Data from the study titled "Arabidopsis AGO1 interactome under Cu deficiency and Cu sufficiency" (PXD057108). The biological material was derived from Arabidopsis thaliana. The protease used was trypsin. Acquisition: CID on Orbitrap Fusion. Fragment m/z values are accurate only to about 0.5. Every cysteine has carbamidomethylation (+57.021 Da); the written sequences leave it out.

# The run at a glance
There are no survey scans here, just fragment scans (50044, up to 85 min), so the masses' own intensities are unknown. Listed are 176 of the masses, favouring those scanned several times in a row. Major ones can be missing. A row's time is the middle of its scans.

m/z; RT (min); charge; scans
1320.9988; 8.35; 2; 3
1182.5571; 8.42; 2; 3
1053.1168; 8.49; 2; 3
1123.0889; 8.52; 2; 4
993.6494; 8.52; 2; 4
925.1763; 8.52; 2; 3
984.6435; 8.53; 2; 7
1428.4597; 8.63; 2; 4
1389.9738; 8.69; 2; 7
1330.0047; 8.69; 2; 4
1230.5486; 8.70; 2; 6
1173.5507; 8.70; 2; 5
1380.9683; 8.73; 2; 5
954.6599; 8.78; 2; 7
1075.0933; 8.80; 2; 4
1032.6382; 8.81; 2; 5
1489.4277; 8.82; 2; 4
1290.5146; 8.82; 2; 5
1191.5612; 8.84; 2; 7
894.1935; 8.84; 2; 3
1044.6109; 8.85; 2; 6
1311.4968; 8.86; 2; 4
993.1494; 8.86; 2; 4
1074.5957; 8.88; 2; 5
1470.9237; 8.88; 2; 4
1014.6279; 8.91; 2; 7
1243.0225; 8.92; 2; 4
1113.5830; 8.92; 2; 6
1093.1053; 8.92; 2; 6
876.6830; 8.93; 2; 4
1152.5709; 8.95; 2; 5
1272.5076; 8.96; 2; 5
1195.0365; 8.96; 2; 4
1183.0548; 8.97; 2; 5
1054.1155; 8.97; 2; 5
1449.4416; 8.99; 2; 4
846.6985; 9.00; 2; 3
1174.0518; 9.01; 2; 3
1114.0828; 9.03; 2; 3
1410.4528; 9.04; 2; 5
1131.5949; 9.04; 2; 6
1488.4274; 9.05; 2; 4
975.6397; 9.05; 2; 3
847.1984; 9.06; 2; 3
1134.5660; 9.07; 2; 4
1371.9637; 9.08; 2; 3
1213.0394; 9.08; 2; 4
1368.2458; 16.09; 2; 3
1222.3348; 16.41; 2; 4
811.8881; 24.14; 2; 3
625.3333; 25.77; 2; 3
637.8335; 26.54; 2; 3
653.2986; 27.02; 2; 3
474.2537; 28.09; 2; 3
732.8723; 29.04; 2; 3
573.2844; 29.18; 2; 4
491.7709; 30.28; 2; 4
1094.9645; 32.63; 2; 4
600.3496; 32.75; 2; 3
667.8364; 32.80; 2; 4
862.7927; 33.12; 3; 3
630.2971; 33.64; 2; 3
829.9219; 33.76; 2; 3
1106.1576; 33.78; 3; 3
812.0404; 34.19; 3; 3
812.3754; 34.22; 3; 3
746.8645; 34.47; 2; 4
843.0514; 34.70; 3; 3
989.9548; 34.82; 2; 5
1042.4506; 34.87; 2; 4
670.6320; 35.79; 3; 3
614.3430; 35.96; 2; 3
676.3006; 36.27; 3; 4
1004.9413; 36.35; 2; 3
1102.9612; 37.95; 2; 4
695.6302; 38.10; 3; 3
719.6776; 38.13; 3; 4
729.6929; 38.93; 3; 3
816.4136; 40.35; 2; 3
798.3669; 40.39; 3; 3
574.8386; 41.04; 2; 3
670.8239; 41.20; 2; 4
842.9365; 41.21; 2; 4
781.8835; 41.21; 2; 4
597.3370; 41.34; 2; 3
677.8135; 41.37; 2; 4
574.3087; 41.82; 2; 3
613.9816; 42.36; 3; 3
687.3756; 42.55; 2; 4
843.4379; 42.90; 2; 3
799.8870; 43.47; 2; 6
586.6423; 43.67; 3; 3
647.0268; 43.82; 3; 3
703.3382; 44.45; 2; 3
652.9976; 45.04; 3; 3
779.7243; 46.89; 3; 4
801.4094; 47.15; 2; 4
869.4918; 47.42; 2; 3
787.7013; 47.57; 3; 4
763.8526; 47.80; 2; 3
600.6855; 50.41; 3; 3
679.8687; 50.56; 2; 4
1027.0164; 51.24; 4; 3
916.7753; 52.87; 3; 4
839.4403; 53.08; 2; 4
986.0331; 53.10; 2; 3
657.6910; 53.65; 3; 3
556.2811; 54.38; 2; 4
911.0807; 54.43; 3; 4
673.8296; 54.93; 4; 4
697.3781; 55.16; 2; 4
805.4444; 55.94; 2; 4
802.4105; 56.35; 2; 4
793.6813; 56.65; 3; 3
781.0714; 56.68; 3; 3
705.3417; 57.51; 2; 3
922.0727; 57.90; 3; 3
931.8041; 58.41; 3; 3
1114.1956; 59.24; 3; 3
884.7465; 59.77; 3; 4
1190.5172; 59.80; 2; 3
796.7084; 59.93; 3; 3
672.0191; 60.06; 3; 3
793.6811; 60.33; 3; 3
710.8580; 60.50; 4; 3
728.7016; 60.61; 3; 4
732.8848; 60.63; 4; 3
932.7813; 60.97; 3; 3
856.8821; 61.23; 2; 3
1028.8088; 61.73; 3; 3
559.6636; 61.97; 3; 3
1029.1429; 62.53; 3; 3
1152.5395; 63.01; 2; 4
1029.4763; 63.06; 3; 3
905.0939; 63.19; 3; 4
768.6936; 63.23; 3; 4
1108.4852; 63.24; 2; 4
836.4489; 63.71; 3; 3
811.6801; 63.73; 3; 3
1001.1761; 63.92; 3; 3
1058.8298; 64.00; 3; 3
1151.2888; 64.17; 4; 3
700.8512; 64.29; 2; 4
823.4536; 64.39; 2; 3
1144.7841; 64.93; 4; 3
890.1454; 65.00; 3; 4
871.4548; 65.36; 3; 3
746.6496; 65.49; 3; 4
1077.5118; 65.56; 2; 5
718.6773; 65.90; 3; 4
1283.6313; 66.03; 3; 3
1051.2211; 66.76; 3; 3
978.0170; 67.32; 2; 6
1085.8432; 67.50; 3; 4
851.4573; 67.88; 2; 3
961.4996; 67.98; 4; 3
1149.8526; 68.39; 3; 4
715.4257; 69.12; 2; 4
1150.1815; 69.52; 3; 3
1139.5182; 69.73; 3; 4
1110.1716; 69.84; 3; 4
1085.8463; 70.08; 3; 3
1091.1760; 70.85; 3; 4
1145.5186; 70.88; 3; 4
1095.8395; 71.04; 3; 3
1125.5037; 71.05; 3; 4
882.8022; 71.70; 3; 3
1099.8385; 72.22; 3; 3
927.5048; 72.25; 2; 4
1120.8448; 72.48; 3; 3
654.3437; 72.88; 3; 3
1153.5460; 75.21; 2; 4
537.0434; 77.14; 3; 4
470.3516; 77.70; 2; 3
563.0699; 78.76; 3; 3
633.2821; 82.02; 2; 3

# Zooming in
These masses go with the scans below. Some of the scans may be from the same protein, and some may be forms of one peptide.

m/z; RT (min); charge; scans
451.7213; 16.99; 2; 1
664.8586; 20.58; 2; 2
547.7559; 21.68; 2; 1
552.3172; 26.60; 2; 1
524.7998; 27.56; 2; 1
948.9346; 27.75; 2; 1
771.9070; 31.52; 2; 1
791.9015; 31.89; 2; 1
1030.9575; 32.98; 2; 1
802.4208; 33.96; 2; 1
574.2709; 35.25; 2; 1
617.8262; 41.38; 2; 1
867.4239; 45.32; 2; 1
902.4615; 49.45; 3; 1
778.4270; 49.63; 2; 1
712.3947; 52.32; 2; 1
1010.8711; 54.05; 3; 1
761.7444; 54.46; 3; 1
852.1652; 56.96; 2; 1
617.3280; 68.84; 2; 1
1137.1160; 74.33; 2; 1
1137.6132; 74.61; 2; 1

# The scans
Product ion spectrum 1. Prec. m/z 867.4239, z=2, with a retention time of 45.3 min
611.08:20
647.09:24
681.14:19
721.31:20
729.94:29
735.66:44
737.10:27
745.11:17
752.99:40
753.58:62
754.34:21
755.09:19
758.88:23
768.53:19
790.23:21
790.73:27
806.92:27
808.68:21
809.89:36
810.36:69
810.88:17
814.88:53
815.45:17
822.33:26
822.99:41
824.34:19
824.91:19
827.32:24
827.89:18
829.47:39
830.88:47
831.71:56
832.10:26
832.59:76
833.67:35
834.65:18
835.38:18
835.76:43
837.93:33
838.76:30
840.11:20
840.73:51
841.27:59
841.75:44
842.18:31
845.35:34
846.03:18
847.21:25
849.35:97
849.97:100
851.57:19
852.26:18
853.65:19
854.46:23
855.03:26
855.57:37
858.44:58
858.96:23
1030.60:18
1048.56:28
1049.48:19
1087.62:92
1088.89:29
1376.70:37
Suggested sequence: STDQSQPSIMSTLPNK
Conf.: 0.25
Could also be: other, probability 0.75
Peaks accounted for:
611.08:20 "?"
647.09:24 "b6"
681.14:19 "?"
721.31:20 "?"
729.94:29 "?"
735.66:44 "?"
737.10:27 "?"
745.11:17 "?"
752.99:40 "?"
753.58:62 "?"
754.34:21 "?"
755.09:19 "?"
758.88:23 "?"
768.53:19 "?"
790.23:21 "y7"
790.73:27 "?"
806.92:27 "?"
808.68:21 "?"
809.89:36 "?"
810.36:69 "?"
810.88:17 "?"
814.88:53 "?"
815.45:17 "?"
822.33:26 "?"
822.99:41 "?"
824.34:19 "?"
824.91:19 "?"
827.32:24 "?"
827.89:18 "?"
829.47:39 "?"
830.88:47 "?"
831.71:56 "?"
832.10:26 "?"
832.59:76 "?"
833.67:35 "?"
834.65:18 "?"
835.38:18 "?"
835.76:43 "?"
837.93:33 "?"
838.76:30 "?"
840.11:20 "?"
840.73:51 "?"
841.27:59 "?"
841.75:44 "?"
842.18:31 "?"
845.35:34 "?"
846.03:18 "?"
847.21:25 "?"
849.35:97 "?"
849.97:100 "?"
851.57:19 "?"
852.26:18 "?"
853.65:19 "?"
854.46:23 "?"
855.03:26 "?"
855.57:37 "?"
858.44:58 "precursor-H2O 2+"
858.96:23 "?"
1030.60:18 "?"
1048.56:28 "?"
1049.48:19 "?"
1087.62:92 "y10"
1088.89:29 "?"
1376.70:37 "b13"

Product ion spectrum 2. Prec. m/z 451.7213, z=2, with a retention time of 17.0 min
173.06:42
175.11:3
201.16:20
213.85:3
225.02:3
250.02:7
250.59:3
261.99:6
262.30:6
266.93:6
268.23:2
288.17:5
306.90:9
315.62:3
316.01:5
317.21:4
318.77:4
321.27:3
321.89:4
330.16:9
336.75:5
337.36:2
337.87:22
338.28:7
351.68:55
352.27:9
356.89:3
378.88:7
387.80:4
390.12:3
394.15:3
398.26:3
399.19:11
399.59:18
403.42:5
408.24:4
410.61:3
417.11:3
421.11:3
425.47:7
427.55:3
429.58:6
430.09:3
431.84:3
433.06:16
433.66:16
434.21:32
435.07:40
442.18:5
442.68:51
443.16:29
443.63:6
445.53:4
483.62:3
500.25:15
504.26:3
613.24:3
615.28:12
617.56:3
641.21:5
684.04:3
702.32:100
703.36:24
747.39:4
Suggested sequence: SISDTHSR
Conf.: 0.99
Could also be: none
Peaks accounted for:
173.06:42 "a2"
175.11:3 "y1"
201.16:20 "b2"
213.85:3 "?"
225.02:3 "?"
250.02:7 "?"
250.59:3 "?"
261.99:6 "?"
262.30:6 "y2"
266.93:6 "?"
268.23:2 "?"
288.17:5 "b3"
306.90:9 "?"
315.62:3 "?"
316.01:5 "?"
317.21:4 "?"
318.77:4 "?"
321.27:3 "?"
321.89:4 "?"
330.16:9 "?"
336.75:5 "?"
337.36:2 "?"
337.87:22 "?"
338.28:7 "?"
351.68:55 "y6 2+"
352.27:9 "?"
356.89:3 "?"
378.88:7 "?"
387.80:4 "?"
390.12:3 "?"
394.15:3 "?"
398.26:3 "?"
399.19:11 "y3"
399.59:18 "?"
403.42:5 "?"
408.24:4 "?"
410.61:3 "?"
417.11:3 "?"
421.11:3 "?"
425.47:7 "?"
427.55:3 "?"
429.58:6 "?"
430.09:3 "?"
431.84:3 "?"
433.06:16 "?"
433.66:16 "?"
434.21:32 "?"
435.07:40 "?"
442.18:5 "?"
442.68:51 "precursor-H2O 2+"
443.16:29 "?"
443.63:6 "?"
445.53:4 "?"
483.62:3 "?"
500.25:15 "y4"
504.26:3 "b5"
613.24:3 "?"
615.28:12 "y5"
617.56:3 "?"
641.21:5 "b6"
684.04:3 "?"
702.32:100 "y6"
703.36:24 "y6 isotope"
747.39:4 "?"

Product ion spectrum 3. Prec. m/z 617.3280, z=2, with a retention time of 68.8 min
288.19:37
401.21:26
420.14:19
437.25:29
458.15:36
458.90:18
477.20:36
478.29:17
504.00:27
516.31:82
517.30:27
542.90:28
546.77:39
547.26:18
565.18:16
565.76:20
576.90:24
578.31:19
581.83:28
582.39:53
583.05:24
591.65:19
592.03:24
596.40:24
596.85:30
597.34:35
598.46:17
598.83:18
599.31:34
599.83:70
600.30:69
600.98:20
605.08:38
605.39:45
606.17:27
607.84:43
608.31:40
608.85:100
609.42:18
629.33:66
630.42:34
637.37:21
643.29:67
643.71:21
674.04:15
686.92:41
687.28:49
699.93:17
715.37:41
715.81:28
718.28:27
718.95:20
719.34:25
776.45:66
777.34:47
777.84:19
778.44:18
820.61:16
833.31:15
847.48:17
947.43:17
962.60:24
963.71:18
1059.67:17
Suggested sequence: AAEDAFLDLIR
Conf.: 0.99
Could also be: none
Peaks accounted for:
288.19:37 "y2"
401.21:26 "y3"
420.14:19 "?"
437.25:29 "?"
458.15:36 "b5"
458.90:18 "?"
477.20:36 "?"
478.29:17 "?"
504.00:27 "?"
516.31:82 "y4"
517.30:27 "y4 isotope"
542.90:28 "?"
546.77:39 "y9 2+"
547.26:18 "?"
565.18:16 "?"
565.76:20 "?"
576.90:24 "?"
578.31:19 "?"
581.83:28 "y10 2+"
582.39:53 "?"
583.05:24 "?"
591.65:19 "?"
592.03:24 "?"
596.40:24 "?"
596.85:30 "?"
597.34:35 "?"
598.46:17 "?"
598.83:18 "?"
599.31:34 "?"
599.83:70 "?"
600.30:69 "?"
600.98:20 "?"
605.08:38 "?"
605.39:45 "b6"
606.17:27 "?"
607.84:43 "?"
608.31:40 "precursor-H2O 2+"
608.85:100 "?"
609.42:18 "?"
629.33:66 "y5"
630.42:34 "y5 isotope"
637.37:21 "?"
643.29:67 "?"
643.71:21 "?"
674.04:15 "?"
686.92:41 "?"
687.28:49 "?"
699.93:17 "?"
715.37:41 "?"
715.81:28 "?"
718.28:27 "b7"
718.95:20 "?"
719.34:25 "?"
776.45:66 "y6"
777.34:47 "?"
777.84:19 "?"
778.44:18 "?"
820.61:16 "?"
833.31:15 "b8"
847.48:17 "y7"
947.43:17 "?"
962.60:24 "y8"
963.71:18 "y8 isotope"
1059.67:17 "b10"

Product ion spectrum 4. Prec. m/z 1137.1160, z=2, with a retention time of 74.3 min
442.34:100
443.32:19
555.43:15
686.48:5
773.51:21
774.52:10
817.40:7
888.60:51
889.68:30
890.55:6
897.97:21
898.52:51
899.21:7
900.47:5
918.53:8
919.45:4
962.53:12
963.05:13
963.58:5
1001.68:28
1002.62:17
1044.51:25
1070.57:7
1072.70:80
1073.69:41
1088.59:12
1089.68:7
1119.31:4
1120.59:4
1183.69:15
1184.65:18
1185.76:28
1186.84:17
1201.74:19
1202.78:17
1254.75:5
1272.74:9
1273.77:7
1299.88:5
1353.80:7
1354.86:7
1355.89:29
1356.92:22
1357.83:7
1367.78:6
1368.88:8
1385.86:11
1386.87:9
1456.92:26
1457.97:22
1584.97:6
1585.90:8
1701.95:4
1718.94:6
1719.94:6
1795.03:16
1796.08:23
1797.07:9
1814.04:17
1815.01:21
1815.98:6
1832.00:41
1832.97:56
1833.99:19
Suggested sequence: SVYEPLQTGLIAIDSMIPIGR
Conf.: 0.99
Could also be: none
Peaks accounted for:
442.34:100 "y4"
443.32:19 "y4 isotope"
555.43:15 "y5"
686.48:5 "y6"
773.51:21 "y7"
774.52:10 "y7 isotope"
817.40:7 "b7"
888.60:51 "y8"
889.68:30 "y8 isotope"
890.55:6 "?"
897.97:21 "y17 2+"
898.52:51 "?"
899.21:7 "?"
900.47:5 "b8-H2O"
918.53:8 "b8"
919.45:4 "b8 isotope"
962.53:12 "y18 2+"
963.05:13 "?"
963.58:5 "?"
1001.68:28 "y9"
1002.62:17 "y9 isotope"
1044.51:25 "?"
1070.57:7 "b10-H2O"
1072.70:80 "y10"
1073.69:41 "y10 isotope"
1088.59:12 "b10"
1089.68:7 "b10 isotope"
1119.31:4 "?"
1120.59:4 "?"
1183.69:15 "b11-H2O"
1184.65:18 "b11-NH3"
1185.76:28 "y11"
1186.84:17 "y11 isotope"
1201.74:19 "b11"
1202.78:17 "b11 isotope"
1254.75:5 "b12-H2O"
1272.74:9 "b12"
1273.77:7 "b12 isotope"
1299.88:5 "?"
1353.80:7 "?"
1354.86:7 "?"
1355.89:29 "y13"
1356.92:22 "y13 isotope"
1357.83:7 "?"
1367.78:6 "b13-H2O"
1368.88:8 "b13-NH3"
1385.86:11 "b13"
1386.87:9 "b13 isotope"
1456.92:26 "y14"
1457.97:22 "y14 isotope"
1584.97:6 "y15"
1585.90:8 "?"
1701.95:4 "b16-NH3"
1718.94:6 "b16"
1719.94:6 "b16 isotope"
1795.03:16 "y17"
1796.08:23 "?"
1797.07:9 "?"
1814.04:17 "b17-H2O"
1815.01:21 "?"
1815.98:6 "?"
1832.00:41 "b17"
1832.97:56 "b17 isotope"
1833.99:19 "?"

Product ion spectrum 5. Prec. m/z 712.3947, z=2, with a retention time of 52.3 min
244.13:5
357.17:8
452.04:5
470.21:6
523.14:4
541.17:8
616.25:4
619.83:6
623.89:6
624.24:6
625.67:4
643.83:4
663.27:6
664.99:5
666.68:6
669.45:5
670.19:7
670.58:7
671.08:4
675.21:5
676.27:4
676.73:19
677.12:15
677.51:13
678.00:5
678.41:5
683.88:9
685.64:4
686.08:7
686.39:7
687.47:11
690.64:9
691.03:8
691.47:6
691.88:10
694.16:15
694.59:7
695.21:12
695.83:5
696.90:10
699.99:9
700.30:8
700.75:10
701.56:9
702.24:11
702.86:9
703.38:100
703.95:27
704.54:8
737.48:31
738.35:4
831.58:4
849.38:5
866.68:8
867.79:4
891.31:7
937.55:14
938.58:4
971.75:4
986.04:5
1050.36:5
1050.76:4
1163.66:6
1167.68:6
Suggested sequence: QQTEAEPLGLLPK
Conf.: 0.99
Could also be: none
Peaks accounted for:
244.13:5 "y2"
357.17:8 "y3"
452.04:5 "?"
470.21:6 "?"
523.14:4 "?"
541.17:8 "b5-NH3"
616.25:4 "?"
619.83:6 "?"
623.89:6 "?"
624.24:6 "?"
625.67:4 "?"
643.83:4 "?"
663.27:6 "?"
664.99:5 "?"
666.68:6 "?"
669.45:5 "?"
670.19:7 "b6-NH3"
670.58:7 "?"
671.08:4 "?"
675.21:5 "?"
676.27:4 "?"
676.73:19 "?"
677.12:15 "?"
677.51:13 "?"
678.00:5 "?"
678.41:5 "?"
683.88:9 "?"
685.64:4 "?"
686.08:7 "?"
686.39:7 "?"
687.47:11 "b6"
690.64:9 "?"
691.03:8 "?"
691.47:6 "?"
691.88:10 "?"
694.16:15 "?"
694.59:7 "?"
695.21:12 "?"
695.83:5 "?"
696.90:10 "?"
699.99:9 "?"
700.30:8 "?"
700.75:10 "?"
701.56:9 "?"
702.24:11 "?"
702.86:9 "?"
703.38:100 "precursor-H2O 2+"
703.95:27 "?"
704.54:8 "?"
737.48:31 "y7"
738.35:4 "y7 isotope"
831.58:4 "?"
849.38:5 "?"
866.68:8 "?"
867.79:4 "?"
891.31:7 "?"
937.55:14 "y9"
938.58:4 "y9 isotope"
971.75:4 "?"
986.04:5 "?"
1050.36:5 "?"
1050.76:4 "?"
1163.66:6 "b11-NH3"
1167.68:6 "y11"

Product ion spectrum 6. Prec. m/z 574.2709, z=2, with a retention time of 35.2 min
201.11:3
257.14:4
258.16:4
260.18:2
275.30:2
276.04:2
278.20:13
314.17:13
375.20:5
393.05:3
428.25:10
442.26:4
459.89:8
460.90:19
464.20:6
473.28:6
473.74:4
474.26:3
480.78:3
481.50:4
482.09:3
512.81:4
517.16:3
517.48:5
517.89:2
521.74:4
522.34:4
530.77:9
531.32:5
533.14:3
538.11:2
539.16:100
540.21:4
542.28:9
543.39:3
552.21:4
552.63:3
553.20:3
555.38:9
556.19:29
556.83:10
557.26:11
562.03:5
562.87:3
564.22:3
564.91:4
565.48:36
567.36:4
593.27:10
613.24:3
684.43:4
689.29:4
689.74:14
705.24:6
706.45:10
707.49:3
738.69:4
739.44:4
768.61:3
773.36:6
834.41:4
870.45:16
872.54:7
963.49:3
Suggested sequence: SPEQIEADMK
Conf.: 0.99
Could also be: none
Peaks accounted for:
201.11:3 "?"
257.14:4 "?"
258.16:4 "?"
260.18:2 "y2-H2O"
275.30:2 "?"
276.04:2 "?"
278.20:13 "y2"
314.17:13 "b3"
375.20:5 "y3-H2O"
393.05:3 "?"
428.25:10 "?"
442.26:4 "b4"
459.89:8 "?"
460.90:19 "?"
464.20:6 "y4"
473.28:6 "?"
473.74:4 "?"
474.26:3 "?"
480.78:3 "?"
481.50:4 "?"
482.09:3 "?"
512.81:4 "?"
517.16:3 "?"
517.48:5 "?"
517.89:2 "?"
521.74:4 "?"
522.34:4 "?"
530.77:9 "y9 2+"
531.32:5 "?"
533.14:3 "?"
538.11:2 "?"
539.16:100 "?"
540.21:4 "?"
542.28:9 "?"
543.39:3 "?"
552.21:4 "?"
552.63:3 "?"
553.20:3 "?"
555.38:9 "b5"
556.19:29 "?"
556.83:10 "?"
557.26:11 "?"
562.03:5 "?"
562.87:3 "?"
564.22:3 "?"
564.91:4 "?"
565.48:36 "precursor-H2O 2+"
567.36:4 "?"
593.27:10 "y5"
613.24:3 "?"
684.43:4 "b6"
689.29:4 "?"
689.74:14 "?"
705.24:6 "?"
706.45:10 "y6"
707.49:3 "y6 isotope"
738.69:4 "?"
739.44:4 "?"
768.61:3 "?"
773.36:6 "?"
834.41:4 "y7"
870.45:16 "b8"
872.54:7 "?"
963.49:3 "y8"

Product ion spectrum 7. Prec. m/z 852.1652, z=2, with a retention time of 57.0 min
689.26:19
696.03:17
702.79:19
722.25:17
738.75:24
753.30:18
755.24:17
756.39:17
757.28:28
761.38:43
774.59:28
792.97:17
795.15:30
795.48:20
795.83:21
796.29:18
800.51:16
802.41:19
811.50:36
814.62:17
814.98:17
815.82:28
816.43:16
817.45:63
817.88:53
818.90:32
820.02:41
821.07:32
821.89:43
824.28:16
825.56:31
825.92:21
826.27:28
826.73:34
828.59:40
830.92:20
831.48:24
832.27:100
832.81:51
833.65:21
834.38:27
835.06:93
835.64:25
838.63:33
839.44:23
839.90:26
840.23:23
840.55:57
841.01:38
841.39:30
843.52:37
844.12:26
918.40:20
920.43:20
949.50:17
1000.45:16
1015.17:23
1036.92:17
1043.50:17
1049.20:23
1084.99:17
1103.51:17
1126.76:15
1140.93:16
Suggested sequence: unidentified

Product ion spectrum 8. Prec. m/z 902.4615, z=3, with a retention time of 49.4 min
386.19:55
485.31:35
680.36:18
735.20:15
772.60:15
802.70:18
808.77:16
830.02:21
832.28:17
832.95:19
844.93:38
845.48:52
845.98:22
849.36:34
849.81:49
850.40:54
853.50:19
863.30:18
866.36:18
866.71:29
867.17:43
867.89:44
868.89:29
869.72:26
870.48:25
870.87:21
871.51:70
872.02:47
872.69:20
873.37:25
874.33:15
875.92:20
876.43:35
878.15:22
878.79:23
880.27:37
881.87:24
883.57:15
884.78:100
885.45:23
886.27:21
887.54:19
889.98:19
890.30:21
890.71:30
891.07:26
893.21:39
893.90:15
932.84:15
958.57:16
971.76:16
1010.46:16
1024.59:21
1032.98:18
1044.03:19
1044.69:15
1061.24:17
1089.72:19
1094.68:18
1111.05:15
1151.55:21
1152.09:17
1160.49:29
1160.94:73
Suggested sequence: ELSSTTPNRSPLIGYGNNYGVVPNR
Conf.: 0.90
Could also be: none
Peaks accounted for:
386.19:55 "y3"
485.31:35 "y4"
680.36:18 "?"
735.20:15 "?"
772.60:15 "?"
802.70:18 "?"
808.77:16 "?"
830.02:21 "?"
832.28:17 "?"
832.95:19 "?"
844.93:38 "?"
845.48:52 "?"
845.98:22 "?"
849.36:34 "?"
849.81:49 "?"
850.40:54 "?"
853.50:19 "?"
863.30:18 "?"
866.36:18 "?"
866.71:29 "?"
867.17:43 "?"
867.89:44 "?"
868.89:29 "?"
869.72:26 "?"
870.48:25 "?"
870.87:21 "?"
871.51:70 "?"
872.02:47 "?"
872.69:20 "?"
873.37:25 "?"
874.33:15 "?"
875.92:20 "?"
876.43:35 "?"
878.15:22 "?"
878.79:23 "?"
880.27:37 "?"
881.87:24 "?"
883.57:15 "?"
884.78:100 "?"
885.45:23 "?"
886.27:21 "?"
887.54:19 "?"
889.98:19 "?"
890.30:21 "?"
890.71:30 "?"
891.07:26 "?"
893.21:39 "?"
893.90:15 "?"
932.84:15 "?"
958.57:16 "?"
971.76:16 "?"
1010.46:16 "?"
1024.59:21 "?"
1032.98:18 "b19 2+"
1044.03:19 "y19 2+"
1044.69:15 "?"
1061.24:17 "?"
1089.72:19 "y10"
1094.68:18 "y20 2+"
1111.05:15 "b21 2+"
1151.55:21 "?"
1152.09:17 "?"
1160.49:29 "?"
1160.94:73 "b22 2+"

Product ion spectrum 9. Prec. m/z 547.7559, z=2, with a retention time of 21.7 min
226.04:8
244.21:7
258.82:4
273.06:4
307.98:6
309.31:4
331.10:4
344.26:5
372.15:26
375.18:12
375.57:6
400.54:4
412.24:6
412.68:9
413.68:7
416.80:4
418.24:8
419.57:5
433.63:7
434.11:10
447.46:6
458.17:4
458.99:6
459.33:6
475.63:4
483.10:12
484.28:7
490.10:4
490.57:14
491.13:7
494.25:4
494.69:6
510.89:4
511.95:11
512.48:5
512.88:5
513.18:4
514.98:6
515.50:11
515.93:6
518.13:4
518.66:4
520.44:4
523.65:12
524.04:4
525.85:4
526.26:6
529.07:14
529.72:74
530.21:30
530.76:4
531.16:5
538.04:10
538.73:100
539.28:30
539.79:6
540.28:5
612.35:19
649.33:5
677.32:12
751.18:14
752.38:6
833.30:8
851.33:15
Suggested sequence: [Gln->pyro-Glu]-QFSHGHSSPK
Conf.: 0.99
Could also be: none
Peaks accounted for:
226.04:8 "?"
244.21:7 "y2"
258.82:4 "?"
273.06:4 "?"
307.98:6 "?"
309.31:4 "?"
331.10:4 "?"
344.26:5 "?"
372.15:26 "?"
375.18:12 "y7 2+"
375.57:6 "?"
400.54:4 "?"
412.24:6 "?"
412.68:9 "?"
413.68:7 "?"
416.80:4 "?"
418.24:8 "y4"
419.57:5 "?"
433.63:7 "?"
434.11:10 "?"
447.46:6 "?"
458.17:4 "?"
458.99:6 "?"
459.33:6 "?"
475.63:4 "?"
483.10:12 "b4"
484.28:7 "?"
490.10:4 "?"
490.57:14 "?"
491.13:7 "?"
494.25:4 "?"
494.69:6 "?"
510.89:4 "?"
511.95:11 "?"
512.48:5 "?"
512.88:5 "?"
513.18:4 "?"
514.98:6 "?"
515.50:11 "?"
515.93:6 "?"
518.13:4 "?"
518.66:4 "?"
520.44:4 "?"
523.65:12 "?"
524.04:4 "?"
525.85:4 "?"
526.26:6 "?"
529.07:14 "?"
529.72:74 "?"
530.21:30 "?"
530.76:4 "?"
531.16:5 "?"
538.04:10 "?"
538.73:100 "precursor-H2O 2+"
539.28:30 "?"
539.79:6 "?"
540.28:5 "?"
612.35:19 "y6"
649.33:5 "a6"
677.32:12 "b6"
751.18:14 "?"
752.38:6 "?"
833.30:8 "b8-H2O"
851.33:15 "b8"

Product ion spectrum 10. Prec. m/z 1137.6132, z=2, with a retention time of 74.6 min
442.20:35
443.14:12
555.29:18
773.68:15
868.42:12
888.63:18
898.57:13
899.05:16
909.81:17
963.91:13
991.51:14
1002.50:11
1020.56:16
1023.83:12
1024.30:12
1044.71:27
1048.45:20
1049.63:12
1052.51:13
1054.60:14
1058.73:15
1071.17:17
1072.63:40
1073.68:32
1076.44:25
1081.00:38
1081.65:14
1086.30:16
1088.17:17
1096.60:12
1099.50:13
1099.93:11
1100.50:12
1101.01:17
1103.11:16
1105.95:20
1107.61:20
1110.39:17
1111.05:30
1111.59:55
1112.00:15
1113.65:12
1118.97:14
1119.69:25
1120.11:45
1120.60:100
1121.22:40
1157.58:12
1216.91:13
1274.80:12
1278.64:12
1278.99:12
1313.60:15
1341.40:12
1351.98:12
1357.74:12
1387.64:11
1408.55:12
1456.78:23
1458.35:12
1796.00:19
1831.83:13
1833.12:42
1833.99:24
Suggested sequence: no confident match

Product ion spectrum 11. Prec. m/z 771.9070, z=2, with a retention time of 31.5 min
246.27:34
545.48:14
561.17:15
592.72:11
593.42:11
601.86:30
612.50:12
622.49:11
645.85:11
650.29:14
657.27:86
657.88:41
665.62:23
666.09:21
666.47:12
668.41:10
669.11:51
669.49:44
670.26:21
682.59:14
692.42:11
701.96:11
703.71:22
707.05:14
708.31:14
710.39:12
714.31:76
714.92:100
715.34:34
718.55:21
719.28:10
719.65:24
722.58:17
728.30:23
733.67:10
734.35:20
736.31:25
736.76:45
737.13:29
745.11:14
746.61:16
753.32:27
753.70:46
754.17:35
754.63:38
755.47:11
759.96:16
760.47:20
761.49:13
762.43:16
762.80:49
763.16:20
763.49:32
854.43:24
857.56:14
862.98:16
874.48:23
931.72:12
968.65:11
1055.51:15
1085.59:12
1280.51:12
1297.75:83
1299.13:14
Suggested sequence: IVQFSNGKGPGPDAR
Conf.: 0.99
Could also be: none
Peaks accounted for:
246.27:34 "y2"
545.48:14 "?"
561.17:15 "?"
592.72:11 "?"
593.42:11 "?"
601.86:30 "y12 2+"
612.50:12 "y6"
622.49:11 "?"
645.85:11 "?"
650.29:14 "?"
657.27:86 "?"
657.88:41 "?"
665.62:23 "?"
666.09:21 "y13 2+"
666.47:12 "?"
668.41:10 "?"
669.11:51 "y7"
669.49:44 "?"
670.26:21 "?"
682.59:14 "?"
692.42:11 "?"
701.96:11 "?"
703.71:22 "?"
707.05:14 "?"
708.31:14 "?"
710.39:12 "?"
714.31:76 "?"
714.92:100 "?"
715.34:34 "?"
718.55:21 "?"
719.28:10 "?"
719.65:24 "?"
722.58:17 "?"
728.30:23 "b7-H2O"
733.67:10 "?"
734.35:20 "?"
736.31:25 "?"
736.76:45 "?"
737.13:29 "?"
745.11:14 "?"
746.61:16 "b7"
753.32:27 "?"
753.70:46 "?"
754.17:35 "?"
754.63:38 "?"
755.47:11 "?"
759.96:16 "?"
760.47:20 "?"
761.49:13 "?"
762.43:16 "?"
762.80:49 "precursor-H2O 2+"
763.16:20 "?"
763.49:32 "?"
854.43:24 "y9"
857.56:14 "b8-NH3"
862.98:16 "?"
874.48:23 "b8"
931.72:12 "b9"
968.65:11 "y10"
1055.51:15 "y11"
1085.59:12 "b11"
1280.51:12 "?"
1297.75:83 "b13"
1299.13:14 "?"

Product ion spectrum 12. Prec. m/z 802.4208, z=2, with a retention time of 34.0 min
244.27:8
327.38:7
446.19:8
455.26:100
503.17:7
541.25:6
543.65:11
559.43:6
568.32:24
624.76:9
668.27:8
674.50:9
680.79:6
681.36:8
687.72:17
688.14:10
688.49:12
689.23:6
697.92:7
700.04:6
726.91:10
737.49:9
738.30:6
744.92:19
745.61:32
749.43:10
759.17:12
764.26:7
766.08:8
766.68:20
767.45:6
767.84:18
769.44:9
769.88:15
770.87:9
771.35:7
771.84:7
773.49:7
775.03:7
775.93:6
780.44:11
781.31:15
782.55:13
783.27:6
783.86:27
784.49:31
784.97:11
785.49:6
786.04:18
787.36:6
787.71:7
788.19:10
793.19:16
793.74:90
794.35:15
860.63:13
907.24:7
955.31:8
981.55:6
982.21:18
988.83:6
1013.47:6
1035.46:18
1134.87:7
Suggested sequence: QDIIVSNSEDKSIR
Conf.: 0.60
Could also be: other, probability 0.40
Peaks accounted for:
244.27:8 "b2"
327.38:7 "?"
446.19:8 "?"
455.26:100 "?"
503.17:7 "y4"
541.25:6 "a5"
543.65:11 "?"
559.43:6 "?"
568.32:24 "?"
624.76:9 "?"
668.27:8 "?"
674.50:9 "?"
680.79:6 "y12 2+"
681.36:8 "?"
687.72:17 "?"
688.14:10 "?"
688.49:12 "?"
689.23:6 "?"
697.92:7 "?"
700.04:6 "?"
726.91:10 "?"
737.49:9 "?"
738.30:6 "?"
744.92:19 "?"
745.61:32 "?"
749.43:10 "?"
759.17:12 "?"
764.26:7 "?"
766.08:8 "?"
766.68:20 "?"
767.45:6 "?"
767.84:18 "?"
769.44:9 "?"
769.88:15 "?"
770.87:9 "?"
771.35:7 "?"
771.84:7 "?"
773.49:7 "?"
775.03:7 "?"
775.93:6 "?"
780.44:11 "?"
781.31:15 "?"
782.55:13 "?"
783.27:6 "?"
783.86:27 "?"
784.49:31 "?"
784.97:11 "?"
785.49:6 "?"
786.04:18 "?"
787.36:6 "?"
787.71:7 "?"
788.19:10 "?"
793.19:16 "?"
793.74:90 "precursor-H2O 2+"
794.35:15 "?"
860.63:13 "?"
907.24:7 "?"
955.31:8 "?"
981.55:6 "?"
982.21:18 "?"
988.83:6 "?"
1013.47:6 "?"
1035.46:18 "y9"
1134.87:7 "?"

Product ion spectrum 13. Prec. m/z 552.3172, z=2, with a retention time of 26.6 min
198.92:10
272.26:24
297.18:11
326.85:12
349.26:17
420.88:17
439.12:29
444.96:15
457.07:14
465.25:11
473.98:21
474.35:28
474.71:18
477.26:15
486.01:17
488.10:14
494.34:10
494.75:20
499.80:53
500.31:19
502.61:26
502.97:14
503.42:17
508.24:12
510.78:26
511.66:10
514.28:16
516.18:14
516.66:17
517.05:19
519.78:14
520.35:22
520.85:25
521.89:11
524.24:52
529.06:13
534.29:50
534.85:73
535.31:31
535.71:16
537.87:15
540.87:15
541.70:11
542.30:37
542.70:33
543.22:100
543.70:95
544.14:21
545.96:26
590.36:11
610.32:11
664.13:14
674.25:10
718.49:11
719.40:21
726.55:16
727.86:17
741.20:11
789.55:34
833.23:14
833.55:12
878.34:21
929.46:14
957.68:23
Suggested sequence: VGSAAQIKAMK
Conf.: 0.50
Could also be: VGSAAQLKAMK, probability 0.50
These differ only by I and L, which have the same mass.
Peaks accounted for (first sequence):
198.92:10 "?"
272.26:24 "?"
297.18:11 "b4-H2O"
326.85:12 "?"
349.26:17 "y3"
420.88:17 "?"
439.12:29 "?"
444.96:15 "?"
457.07:14 "?"
465.25:11 "?"
473.98:21 "?"
474.35:28 "y9 2+"
474.71:18 "?"
477.26:15 "y4"
486.01:17 "?"
488.10:14 "?"
494.34:10 "?"
494.75:20 "?"
499.80:53 "?"
500.31:19 "?"
502.61:26 "?"
502.97:14 "y10 2+"
503.42:17 "?"
508.24:12 "?"
510.78:26 "?"
511.66:10 "?"
514.28:16 "b6"
516.18:14 "?"
516.66:17 "?"
517.05:19 "?"
519.78:14 "?"
520.35:22 "?"
520.85:25 "?"
521.89:11 "?"
524.24:52 "?"
529.06:13 "?"
534.29:50 "?"
534.85:73 "?"
535.31:31 "?"
535.71:16 "?"
537.87:15 "?"
540.87:15 "?"
541.70:11 "?"
542.30:37 "?"
542.70:33 "?"
543.22:100 "precursor-H2O 2+"
543.70:95 "?"
544.14:21 "?"
545.96:26 "?"
590.36:11 "y5"
610.32:11 "b7-NH3"
664.13:14 "?"
674.25:10 "?"
718.49:11 "y6"
719.40:21 "?"
726.55:16 "?"
727.86:17 "?"
741.20:11 "?"
789.55:34 "y7"
833.23:14 "?"
833.55:12 "?"
878.34:21 "?"
929.46:14 "?"
957.68:23 "b10"

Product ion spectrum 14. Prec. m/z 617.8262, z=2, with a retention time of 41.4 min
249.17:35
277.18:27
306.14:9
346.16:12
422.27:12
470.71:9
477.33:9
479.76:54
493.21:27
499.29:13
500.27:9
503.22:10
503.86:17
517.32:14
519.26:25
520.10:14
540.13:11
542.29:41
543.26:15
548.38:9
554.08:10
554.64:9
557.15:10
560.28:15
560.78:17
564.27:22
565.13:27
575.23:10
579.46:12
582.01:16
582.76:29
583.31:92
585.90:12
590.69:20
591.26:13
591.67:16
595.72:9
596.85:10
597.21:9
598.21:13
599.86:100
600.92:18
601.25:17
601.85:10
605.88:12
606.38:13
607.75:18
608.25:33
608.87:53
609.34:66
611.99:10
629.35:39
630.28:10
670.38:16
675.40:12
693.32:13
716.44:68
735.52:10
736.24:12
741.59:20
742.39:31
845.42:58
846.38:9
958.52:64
Suggested sequence: YLIESSPVGNR
Conf.: 0.99
Could also be: none
Peaks accounted for:
249.17:35 "a2"
277.18:27 "b2"
306.14:9 "?"
346.16:12 "y3"
422.27:12 "?"
470.71:9 "?"
477.33:9 "?"
479.76:54 "y9 2+"
493.21:27 "?"
499.29:13 "?"
500.27:9 "?"
503.22:10 "?"
503.86:17 "?"
517.32:14 "?"
519.26:25 "b4"
520.10:14 "?"
540.13:11 "?"
542.29:41 "y5"
543.26:15 "y5 isotope"
548.38:9 "?"
554.08:10 "?"
554.64:9 "?"
557.15:10 "?"
560.28:15 "?"
560.78:17 "?"
564.27:22 "?"
565.13:27 "?"
575.23:10 "?"
579.46:12 "?"
582.01:16 "?"
582.76:29 "?"
583.31:92 "?"
585.90:12 "?"
590.69:20 "?"
591.26:13 "?"
591.67:16 "?"
595.72:9 "?"
596.85:10 "?"
597.21:9 "?"
598.21:13 "?"
599.86:100 "?"
600.92:18 "?"
601.25:17 "?"
601.85:10 "?"
605.88:12 "?"
606.38:13 "b5"
607.75:18 "?"
608.25:33 "?"
608.87:53 "precursor-H2O 2+"
609.34:66 "?"
611.99:10 "?"
629.35:39 "y6"
630.28:10 "y6 isotope"
670.38:16 "?"
675.40:12 "b6-H2O"
693.32:13 "b6"
716.44:68 "y7"
735.52:10 "?"
736.24:12 "?"
741.59:20 "?"
742.39:31 "?"
845.42:58 "y8"
846.38:9 "y8 isotope"
958.52:64 "y9"

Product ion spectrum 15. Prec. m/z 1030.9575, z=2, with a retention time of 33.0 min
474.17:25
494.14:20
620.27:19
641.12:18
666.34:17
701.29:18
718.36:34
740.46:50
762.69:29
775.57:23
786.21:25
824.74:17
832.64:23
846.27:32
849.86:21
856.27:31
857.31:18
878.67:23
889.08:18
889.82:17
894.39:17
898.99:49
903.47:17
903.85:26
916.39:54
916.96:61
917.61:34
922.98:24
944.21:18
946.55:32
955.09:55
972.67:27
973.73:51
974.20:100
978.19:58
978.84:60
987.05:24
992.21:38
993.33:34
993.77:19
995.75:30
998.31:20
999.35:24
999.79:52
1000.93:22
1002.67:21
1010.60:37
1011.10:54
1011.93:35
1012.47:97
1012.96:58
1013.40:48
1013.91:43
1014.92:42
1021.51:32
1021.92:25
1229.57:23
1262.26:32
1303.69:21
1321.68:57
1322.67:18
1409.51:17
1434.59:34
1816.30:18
Suggested sequence: [Acetyl]-MQSTHISGGSSGGGGGGGGEVSR
Conf.: 0.90
Could also be: none
Peaks accounted for:
474.17:25 "?"
494.14:20 "?"
620.27:19 "?"
641.12:18 "?"
666.34:17 "?"
701.29:18 "?"
718.36:34 "y8"
740.46:50 "b6"
762.69:29 "?"
775.57:23 "y9"
786.21:25 "?"
824.74:17 "?"
832.64:23 "y10"
846.27:32 "?"
849.86:21 "?"
856.27:31 "?"
857.31:18 "?"
878.67:23 "?"
889.08:18 "?"
889.82:17 "?"
894.39:17 "?"
898.99:49 "?"
903.47:17 "?"
903.85:26 "?"
916.39:54 "?"
916.96:61 "?"
917.61:34 "?"
922.98:24 "?"
944.21:18 "?"
946.55:32 "y12"
955.09:55 "?"
972.67:27 "?"
973.73:51 "?"
974.20:100 "?"
978.19:58 "?"
978.84:60 "?"
987.05:24 "?"
992.21:38 "?"
993.33:34 "?"
993.77:19 "?"
995.75:30 "?"
998.31:20 "?"
999.35:24 "?"
999.79:52 "?"
1000.93:22 "?"
1002.67:21 "?"
1010.60:37 "b10-H2O"
1011.10:54 "?"
1011.93:35 "?"
1012.47:97 "?"
1012.96:58 "?"
1013.40:48 "?"
1013.91:43 "?"
1014.92:42 "?"
1021.51:32 "precursor-H2O 2+"
1021.92:25 "?"
1229.57:23 "b13"
1262.26:32 "?"
1303.69:21 "y17-H2O"
1321.68:57 "y17"
1322.67:18 "y17 isotope"
1409.51:17 "?"
1434.59:34 "y18"
1816.30:18 "?"

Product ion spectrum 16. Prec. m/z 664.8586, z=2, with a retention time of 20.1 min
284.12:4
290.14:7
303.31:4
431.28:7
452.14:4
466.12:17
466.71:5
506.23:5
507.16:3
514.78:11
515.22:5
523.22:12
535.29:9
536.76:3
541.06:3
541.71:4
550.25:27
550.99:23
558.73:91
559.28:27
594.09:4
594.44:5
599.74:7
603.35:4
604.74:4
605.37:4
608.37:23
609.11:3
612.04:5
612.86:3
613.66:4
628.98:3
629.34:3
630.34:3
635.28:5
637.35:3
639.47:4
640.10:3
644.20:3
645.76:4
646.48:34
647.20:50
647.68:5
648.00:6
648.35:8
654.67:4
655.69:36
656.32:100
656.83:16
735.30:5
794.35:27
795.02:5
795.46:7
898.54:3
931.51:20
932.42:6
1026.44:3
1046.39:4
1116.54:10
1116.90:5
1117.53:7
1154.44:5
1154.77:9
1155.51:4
Suggested sequence: IVANHEAYQKR
Conf.: 0.99
Could also be: none
Peaks accounted for:
284.12:4 "b3"
290.14:7 "?"
303.31:4 "y2"
431.28:7 "y3"
452.14:4 "?"
466.12:17 "y7 2+"
466.71:5 "?"
506.23:5 "?"
507.16:3 "?"
514.78:11 "?"
515.22:5 "?"
523.22:12 "y8 2+"
535.29:9 "b5"
536.76:3 "?"
541.06:3 "?"
541.71:4 "?"
550.25:27 "?"
550.99:23 "?"
558.73:91 "y9 2+"
559.28:27 "?"
594.09:4 "?"
594.44:5 "y4"
599.74:7 "?"
603.35:4 "?"
604.74:4 "?"
605.37:4 "?"
608.37:23 "y10 2+"
609.11:3 "?"
612.04:5 "?"
612.86:3 "?"
613.66:4 "?"
628.98:3 "?"
629.34:3 "?"
630.34:3 "?"
635.28:5 "?"
637.35:3 "?"
639.47:4 "?"
640.10:3 "?"
644.20:3 "?"
645.76:4 "?"
646.48:34 "?"
647.20:50 "?"
647.68:5 "?"
648.00:6 "?"
648.35:8 "?"
654.67:4 "?"
655.69:36 "?"
656.32:100 "precursor-H2O 2+"
656.83:16 "?"
735.30:5 "b7"
794.35:27 "y6"
795.02:5 "?"
795.46:7 "?"
898.54:3 "b8"
931.51:20 "y7"
932.42:6 "y7 isotope"
1026.44:3 "b9"
1046.39:4 "?"
1116.54:10 "y9"
1116.90:5 "?"
1117.53:7 "?"
1154.44:5 "?"
1154.77:9 "b10"
1155.51:4 "?"

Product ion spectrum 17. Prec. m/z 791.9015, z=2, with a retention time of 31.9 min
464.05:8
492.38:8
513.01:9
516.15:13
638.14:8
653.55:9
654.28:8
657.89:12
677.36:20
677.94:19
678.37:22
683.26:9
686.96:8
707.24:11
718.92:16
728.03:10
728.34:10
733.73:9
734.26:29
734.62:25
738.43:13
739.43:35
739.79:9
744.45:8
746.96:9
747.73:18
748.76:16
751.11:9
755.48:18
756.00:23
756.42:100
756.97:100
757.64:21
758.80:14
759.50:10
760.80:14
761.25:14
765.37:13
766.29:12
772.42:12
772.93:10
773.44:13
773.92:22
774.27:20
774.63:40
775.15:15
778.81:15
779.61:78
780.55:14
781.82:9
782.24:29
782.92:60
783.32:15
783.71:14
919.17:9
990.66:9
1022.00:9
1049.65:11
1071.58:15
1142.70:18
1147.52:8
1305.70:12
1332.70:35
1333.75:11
Relative to scan 6, the neutral mass is about 435.26 Da heavier. Recurring here: that scan's y4. Shifted by that mass: scan 6's b5 to 990.66 (b9 here), b8 to 1305.70 (b12 here).
Suggested sequence: HIGKSPEQIEADMK
Conf.: 0.90
Could also be: none
Peaks accounted for:
464.05:8 "y4"
492.38:8 "?"
513.01:9 "?"
516.15:13 "?"
638.14:8 "?"
653.55:9 "?"
654.28:8 "?"
657.89:12 "?"
677.36:20 "?"
677.94:19 "?"
678.37:22 "?"
683.26:9 "?"
686.96:8 "?"
707.24:11 "?"
718.92:16 "?"
728.03:10 "?"
728.34:10 "?"
733.73:9 "?"
734.26:29 "?"
734.62:25 "?"
738.43:13 "?"
739.43:35 "?"
739.79:9 "?"
744.45:8 "?"
746.96:9 "?"
747.73:18 "?"
748.76:16 "?"
751.11:9 "?"
755.48:18 "?"
756.00:23 "?"
756.42:100 "?"
756.97:100 "?"
757.64:21 "?"
758.80:14 "?"
759.50:10 "?"
760.80:14 "?"
761.25:14 "?"
765.37:13 "?"
766.29:12 "?"
772.42:12 "?"
772.93:10 "?"
773.44:13 "?"
773.92:22 "?"
774.27:20 "?"
774.63:40 "?"
775.15:15 "?"
778.81:15 "?"
779.61:78 "?"
780.55:14 "?"
781.82:9 "?"
782.24:29 "?"
782.92:60 "precursor-H2O 2+"
783.32:15 "?"
783.71:14 "?"
919.17:9 "?"
990.66:9 "b9"
1022.00:9 "?"
1049.65:11 "?"
1071.58:15 "?"
1142.70:18 "?"
1147.52:8 "y10"
1305.70:12 "b12"
1332.70:35 "y12"
1333.75:11 "y12 isotope"

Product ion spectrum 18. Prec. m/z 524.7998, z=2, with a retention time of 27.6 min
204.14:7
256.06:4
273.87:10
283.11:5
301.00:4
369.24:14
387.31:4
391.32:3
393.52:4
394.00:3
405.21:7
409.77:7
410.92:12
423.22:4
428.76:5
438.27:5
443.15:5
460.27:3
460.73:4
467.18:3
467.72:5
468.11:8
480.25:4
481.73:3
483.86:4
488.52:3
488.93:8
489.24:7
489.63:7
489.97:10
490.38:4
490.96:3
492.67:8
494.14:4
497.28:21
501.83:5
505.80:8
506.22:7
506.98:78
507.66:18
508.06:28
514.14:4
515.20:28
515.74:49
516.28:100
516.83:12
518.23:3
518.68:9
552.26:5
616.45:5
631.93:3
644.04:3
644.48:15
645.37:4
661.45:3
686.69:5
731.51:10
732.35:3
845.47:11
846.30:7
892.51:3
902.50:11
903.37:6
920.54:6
Suggested sequence: RIVQFSNGK
Conf.: 0.99
Could also be: none
Peaks accounted for:
204.14:7 "y2"
256.06:4 "?"
273.87:10 "?"
283.11:5 "?"
301.00:4 "?"
369.24:14 "b3"
387.31:4 "?"
391.32:3 "?"
393.52:4 "?"
394.00:3 "?"
405.21:7 "y4"
409.77:7 "?"
410.92:12 "?"
423.22:4 "?"
428.76:5 "?"
438.27:5 "?"
443.15:5 "?"
460.27:3 "?"
460.73:4 "?"
467.18:3 "?"
467.72:5 "?"
468.11:8 "?"
480.25:4 "b4-NH3"
481.73:3 "?"
483.86:4 "?"
488.52:3 "?"
488.93:8 "?"
489.24:7 "?"
489.63:7 "?"
489.97:10 "?"
490.38:4 "?"
490.96:3 "?"
492.67:8 "?"
494.14:4 "?"
497.28:21 "b4"
501.83:5 "?"
505.80:8 "?"
506.22:7 "?"
506.98:78 "?"
507.66:18 "?"
508.06:28 "?"
514.14:4 "?"
515.20:28 "?"
515.74:49 "?"
516.28:100 "precursor-H2O 2+"
516.83:12 "?"
518.23:3 "?"
518.68:9 "?"
552.26:5 "y5"
616.45:5 "?"
631.93:3 "?"
644.04:3 "?"
644.48:15 "b5"
645.37:4 "b5 isotope"
661.45:3 "?"
686.69:5 "?"
731.51:10 "b6"
732.35:3 "b6 isotope"
845.47:11 "b7"
846.30:7 "b7 isotope"
892.51:3 "y8"
902.50:11 "b8"
903.37:6 "b8 isotope"
920.54:6 "?"

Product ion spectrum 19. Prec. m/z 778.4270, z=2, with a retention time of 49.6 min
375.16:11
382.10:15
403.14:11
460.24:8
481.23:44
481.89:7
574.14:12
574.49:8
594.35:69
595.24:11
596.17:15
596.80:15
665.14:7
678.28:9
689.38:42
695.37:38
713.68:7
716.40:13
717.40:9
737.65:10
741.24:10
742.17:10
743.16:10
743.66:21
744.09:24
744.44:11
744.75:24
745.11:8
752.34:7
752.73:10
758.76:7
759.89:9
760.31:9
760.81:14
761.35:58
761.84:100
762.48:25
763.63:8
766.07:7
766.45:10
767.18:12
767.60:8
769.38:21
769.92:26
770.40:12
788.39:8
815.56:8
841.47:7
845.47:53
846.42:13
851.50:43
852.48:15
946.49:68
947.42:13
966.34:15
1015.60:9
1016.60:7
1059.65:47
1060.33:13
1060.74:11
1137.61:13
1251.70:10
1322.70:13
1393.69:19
Suggested sequence: LQVAEAEVNNISIR
Conf.: 0.90
Could also be: none
Peaks accounted for:
375.16:11 "y3"
382.10:15 "?"
403.14:11 "?"
460.24:8 "?"
481.23:44 "?"
481.89:7 "?"
574.14:12 "?"
574.49:8 "?"
594.35:69 "b6-H2O"
595.24:11 "?"
596.17:15 "?"
596.80:15 "?"
665.14:7 "?"
678.28:9 "?"
689.38:42 "?"
695.37:38 "?"
713.68:7 "?"
716.40:13 "y6"
717.40:9 "?"
737.65:10 "?"
741.24:10 "b7"
742.17:10 "?"
743.16:10 "?"
743.66:21 "?"
744.09:24 "?"
744.44:11 "?"
744.75:24 "?"
745.11:8 "?"
752.34:7 "?"
752.73:10 "?"
758.76:7 "?"
759.89:9 "?"
760.31:9 "?"
760.81:14 "?"
761.35:58 "?"
761.84:100 "?"
762.48:25 "?"
763.63:8 "?"
766.07:7 "?"
766.45:10 "?"
767.18:12 "?"
767.60:8 "?"
769.38:21 "precursor-H2O 2+"
769.92:26 "?"
770.40:12 "?"
788.39:8 "?"
815.56:8 "y7"
841.47:7 "?"
845.47:53 "?"
846.42:13 "?"
851.50:43 "?"
852.48:15 "?"
946.49:68 "?"
947.42:13 "?"
966.34:15 "?"
1015.60:9 "y9"
1016.60:7 "y9 isotope"
1059.65:47 "?"
1060.33:13 "?"
1060.74:11 "?"
1137.61:13 "?"
1251.70:10 "b12-NH3"
1322.70:13 "?"
1393.69:19 "?"

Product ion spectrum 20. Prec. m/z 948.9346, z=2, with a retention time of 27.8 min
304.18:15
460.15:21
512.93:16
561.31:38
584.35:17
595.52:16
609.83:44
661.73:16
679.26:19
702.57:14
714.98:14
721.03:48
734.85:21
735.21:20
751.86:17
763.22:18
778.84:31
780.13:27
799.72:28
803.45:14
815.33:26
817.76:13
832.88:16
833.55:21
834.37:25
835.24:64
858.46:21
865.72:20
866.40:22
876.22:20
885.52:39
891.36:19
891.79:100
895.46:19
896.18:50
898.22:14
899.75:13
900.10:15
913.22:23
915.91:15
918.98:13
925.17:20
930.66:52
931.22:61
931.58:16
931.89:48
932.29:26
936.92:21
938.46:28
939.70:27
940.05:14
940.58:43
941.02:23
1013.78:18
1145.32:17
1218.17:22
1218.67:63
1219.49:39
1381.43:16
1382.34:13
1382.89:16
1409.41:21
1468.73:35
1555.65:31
Suggested sequence: NNISSYPQETSDREEK
Conf.: 0.99
Could also be: none
Peaks accounted for:
304.18:15 "?"
460.15:21 "?"
512.93:16 "?"
561.31:38 "y4"
584.35:17 "?"
595.52:16 "?"
609.83:44 "y10 2+"
661.73:16 "?"
679.26:19 "b6"
702.57:14 "?"
714.98:14 "?"
721.03:48 "?"
734.85:21 "y12 2+"
735.21:20 "?"
751.86:17 "?"
763.22:18 "y6"
778.84:31 "y13 2+"
780.13:27 "?"
799.72:28 "?"
803.45:14 "?"
815.33:26 "?"
817.76:13 "?"
832.88:16 "?"
833.55:21 "?"
834.37:25 "?"
835.24:64 "y14 2+"
858.46:21 "?"
865.72:20 "?"
866.40:22 "?"
876.22:20 "?"
885.52:39 "?"
891.36:19 "?"
891.79:100 "y15 2+"
895.46:19 "?"
896.18:50 "?"
898.22:14 "?"
899.75:13 "?"
900.10:15 "?"
913.22:23 "?"
915.91:15 "?"
918.98:13 "?"
925.17:20 "?"
930.66:52 "?"
931.22:61 "?"
931.58:16 "?"
931.89:48 "?"
932.29:26 "?"
936.92:21 "?"
938.46:28 "?"
939.70:27 "?"
940.05:14 "precursor-H2O 2+"
940.58:43 "?"
941.02:23 "?"
1013.78:18 "?"
1145.32:17 "?"
1218.17:22 "?"
1218.67:63 "y10"
1219.49:39 "y10 isotope"
1381.43:16 "y11"
1382.34:13 "y11 isotope"
1382.89:16 "?"
1409.41:21 "?"
1468.73:35 "y12"
1555.65:31 "y13"

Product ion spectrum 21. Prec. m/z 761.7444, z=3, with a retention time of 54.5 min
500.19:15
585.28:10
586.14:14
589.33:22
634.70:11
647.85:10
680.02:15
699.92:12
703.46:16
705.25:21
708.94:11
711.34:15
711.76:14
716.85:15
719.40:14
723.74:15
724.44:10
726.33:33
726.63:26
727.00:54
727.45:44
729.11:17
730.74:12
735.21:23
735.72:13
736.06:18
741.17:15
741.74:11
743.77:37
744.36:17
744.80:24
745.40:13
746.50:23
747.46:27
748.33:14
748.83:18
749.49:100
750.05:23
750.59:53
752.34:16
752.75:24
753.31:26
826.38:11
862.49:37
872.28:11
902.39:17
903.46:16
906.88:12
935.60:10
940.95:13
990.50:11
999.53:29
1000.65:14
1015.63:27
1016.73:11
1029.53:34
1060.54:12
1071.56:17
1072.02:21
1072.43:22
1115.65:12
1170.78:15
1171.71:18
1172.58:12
Suggested sequence: ARELGDFLLVGIHNDQTVSAK
Conf.: 0.99
Could also be: none
Peaks accounted for:
500.19:15 "?"
585.28:10 "y11 2+"
586.14:14 "?"
589.33:22 "?"
634.70:11 "?"
647.85:10 "?"
680.02:15 "?"
699.92:12 "?"
703.46:16 "?"
705.25:21 "?"
708.94:11 "?"
711.34:15 "?"
711.76:14 "?"
716.85:15 "?"
719.40:14 "?"
723.74:15 "?"
724.44:10 "?"
726.33:33 "?"
726.63:26 "?"
727.00:54 "?"
727.45:44 "?"
729.11:17 "?"
730.74:12 "?"
735.21:23 "?"
735.72:13 "?"
736.06:18 "?"
741.17:15 "?"
741.74:11 "?"
743.77:37 "?"
744.36:17 "?"
744.80:24 "?"
745.40:13 "?"
746.50:23 "?"
747.46:27 "?"
748.33:14 "?"
748.83:18 "?"
749.49:100 "?"
750.05:23 "?"
750.59:53 "?"
752.34:16 "?"
752.75:24 "?"
753.31:26 "?"
826.38:11 "?"
862.49:37 "y8"
872.28:11 "?"
902.39:17 "?"
903.46:16 "?"
906.88:12 "?"
935.60:10 "?"
940.95:13 "?"
990.50:11 "?"
999.53:29 "y9"
1000.65:14 "y9 isotope"
1015.63:27 "b9"
1016.73:11 "b9 isotope"
1029.53:34 "?"
1060.54:12 "?"
1071.56:17 "?"
1072.02:21 "?"
1072.43:22 "?"
1115.65:12 "?"
1170.78:15 "?"
1171.71:18 "b11"
1172.58:12 "b11 isotope"

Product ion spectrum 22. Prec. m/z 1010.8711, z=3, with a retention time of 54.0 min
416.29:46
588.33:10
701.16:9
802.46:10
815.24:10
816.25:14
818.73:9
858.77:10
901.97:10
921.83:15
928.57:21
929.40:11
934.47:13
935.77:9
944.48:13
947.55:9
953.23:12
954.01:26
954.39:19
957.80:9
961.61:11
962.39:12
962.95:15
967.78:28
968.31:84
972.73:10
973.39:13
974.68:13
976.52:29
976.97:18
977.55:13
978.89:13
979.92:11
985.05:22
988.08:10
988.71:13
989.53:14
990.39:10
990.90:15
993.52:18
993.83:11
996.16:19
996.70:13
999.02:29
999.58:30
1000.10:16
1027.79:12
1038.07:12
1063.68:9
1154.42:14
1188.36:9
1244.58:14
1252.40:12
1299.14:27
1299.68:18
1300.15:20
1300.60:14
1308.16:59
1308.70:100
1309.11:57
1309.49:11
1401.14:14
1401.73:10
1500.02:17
Suggested sequence: ERIEQYNREVTIVNTGTVLQVGDGIAR
Conf.: 0.90
Could also be: none
Peaks accounted for:
416.29:46 "y4"
588.33:10 "y6"
701.16:9 "y14 2+"
802.46:10 "b6-NH3"
815.24:10 "?"
816.25:14 "b13 2+"
818.73:9 "?"
858.77:10 "?"
901.97:10 "?"
921.83:15 "?"
928.57:21 "y9"
929.40:11 "y9 isotope"
934.47:13 "?"
935.77:9 "?"
944.48:13 "?"
947.55:9 "?"
953.23:12 "?"
954.01:26 "?"
954.39:19 "?"
957.80:9 "?"
961.61:11 "?"
962.39:12 "?"
962.95:15 "?"
967.78:28 "?"
968.31:84 "y26 3+"
972.73:10 "?"
973.39:13 "?"
974.68:13 "?"
976.52:29 "?"
976.97:18 "?"
977.55:13 "?"
978.89:13 "?"
979.92:11 "?"
985.05:22 "?"
988.08:10 "?"
988.71:13 "?"
989.53:14 "?"
990.39:10 "?"
990.90:15 "?"
993.52:18 "?"
993.83:11 "?"
996.16:19 "?"
996.70:13 "?"
999.02:29 "?"
999.58:30 "?"
1000.10:16 "?"
1027.79:12 "y10"
1038.07:12 "?"
1063.68:9 "?"
1154.42:14 "?"
1188.36:9 "y22 2+"
1244.58:14 "?"
1252.40:12 "y23 2+"
1299.14:27 "?"
1299.68:18 "?"
1300.15:20 "?"
1300.60:14 "?"
1308.16:59 "b23 2+"
1308.70:100 "?"
1309.11:57 "?"
1309.49:11 "?"
1401.14:14 "?"
1401.73:10 "b11-NH3"
1500.02:17 "y15"

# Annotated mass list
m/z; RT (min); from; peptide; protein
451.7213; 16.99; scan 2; SISDTHSR; PECT1
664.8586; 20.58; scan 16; IVANHEAYQKR; PECT1
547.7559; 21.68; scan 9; [Gln->pyro-Glu]-QFSHGHSSPK; PECT1
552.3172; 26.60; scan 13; VGSAAQIKAMK (I or L uncertain); atpA
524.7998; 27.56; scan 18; RIVQFSNGK; PECT1
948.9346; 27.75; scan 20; NNISSYPQETSDREEK; KIN13A
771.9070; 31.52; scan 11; IVQFSNGKGPGPDAR; PECT1
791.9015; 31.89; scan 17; HIGKSPEQIEADMK; CLPR4
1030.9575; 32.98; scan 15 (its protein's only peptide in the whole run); [Acetyl]-MQSTHISGGSSGGGGGGGGEVSR; BHLH80 (rests on one peptide)
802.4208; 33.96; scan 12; QDIIVSNSEDKSIR (uncertain); At2g21390 (or a close relative), if the peptide is right
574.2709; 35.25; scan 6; SPEQIEADMK; CLPR4
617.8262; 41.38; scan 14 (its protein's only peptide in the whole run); YLIESSPVGNR; hypothetical protein (A0A7G2FKV9) (rests on one peptide)
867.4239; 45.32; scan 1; STDQSQPSIMSTLPNK (only a guess); SCYL2B, if the peptide is right
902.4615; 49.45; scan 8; ELSSTTPNRSPLIGYGNNYGVVPNR; HnRNP-like protein (Q9SU99)
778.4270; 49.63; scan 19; LQVAEAEVNNISIR; OEP80
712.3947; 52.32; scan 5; QQTEAEPLGLLPK; KIN13A
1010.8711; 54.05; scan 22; ERIEQYNREVTIVNTGTVLQVGDGIAR; atpA
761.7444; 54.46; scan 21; ARELGDFLLVGIHNDQTVSAK; PECT1
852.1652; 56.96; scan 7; unknown; -
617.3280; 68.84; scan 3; AAEDAFLDLIR; SCYL2B (or a close relative)
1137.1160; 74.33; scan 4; SVYEPLQTGLIAIDSMIPIGR; atpA
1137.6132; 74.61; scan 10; unknown; -

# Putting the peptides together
- Scans 2, 9, 11, 16, 18 and 21: 6 peptides of Ethanolamine-phosphate cytidylyltransferase (PECT1, Q9ZVI9). These scans cover residues 197-204, 210-219, 240-255, 277-297 and 390-400 of its 421 residues.
- Scans 4, 13 and 22: 3 peptides of ATP synthase subunit alpha, chloroplastic (atpA, P56757). These scans cover residues 15-41, 142-162 and 367-377 of its 507 residues.
- Scans 5 and 20: 2 peptides of Kinesin-like protein KIN-13A (KIN13A, Q940B8). These scans cover residues 171-183 and 624-639 of its 794 residues.
- Scans 6 and 17: 2 peptides of ATP-dependent Clp protease proteolytic subunit-related protein 4, chloroplastic (CLPR4, Q8LB10). These scans cover residues 251-264 of its 305 residues.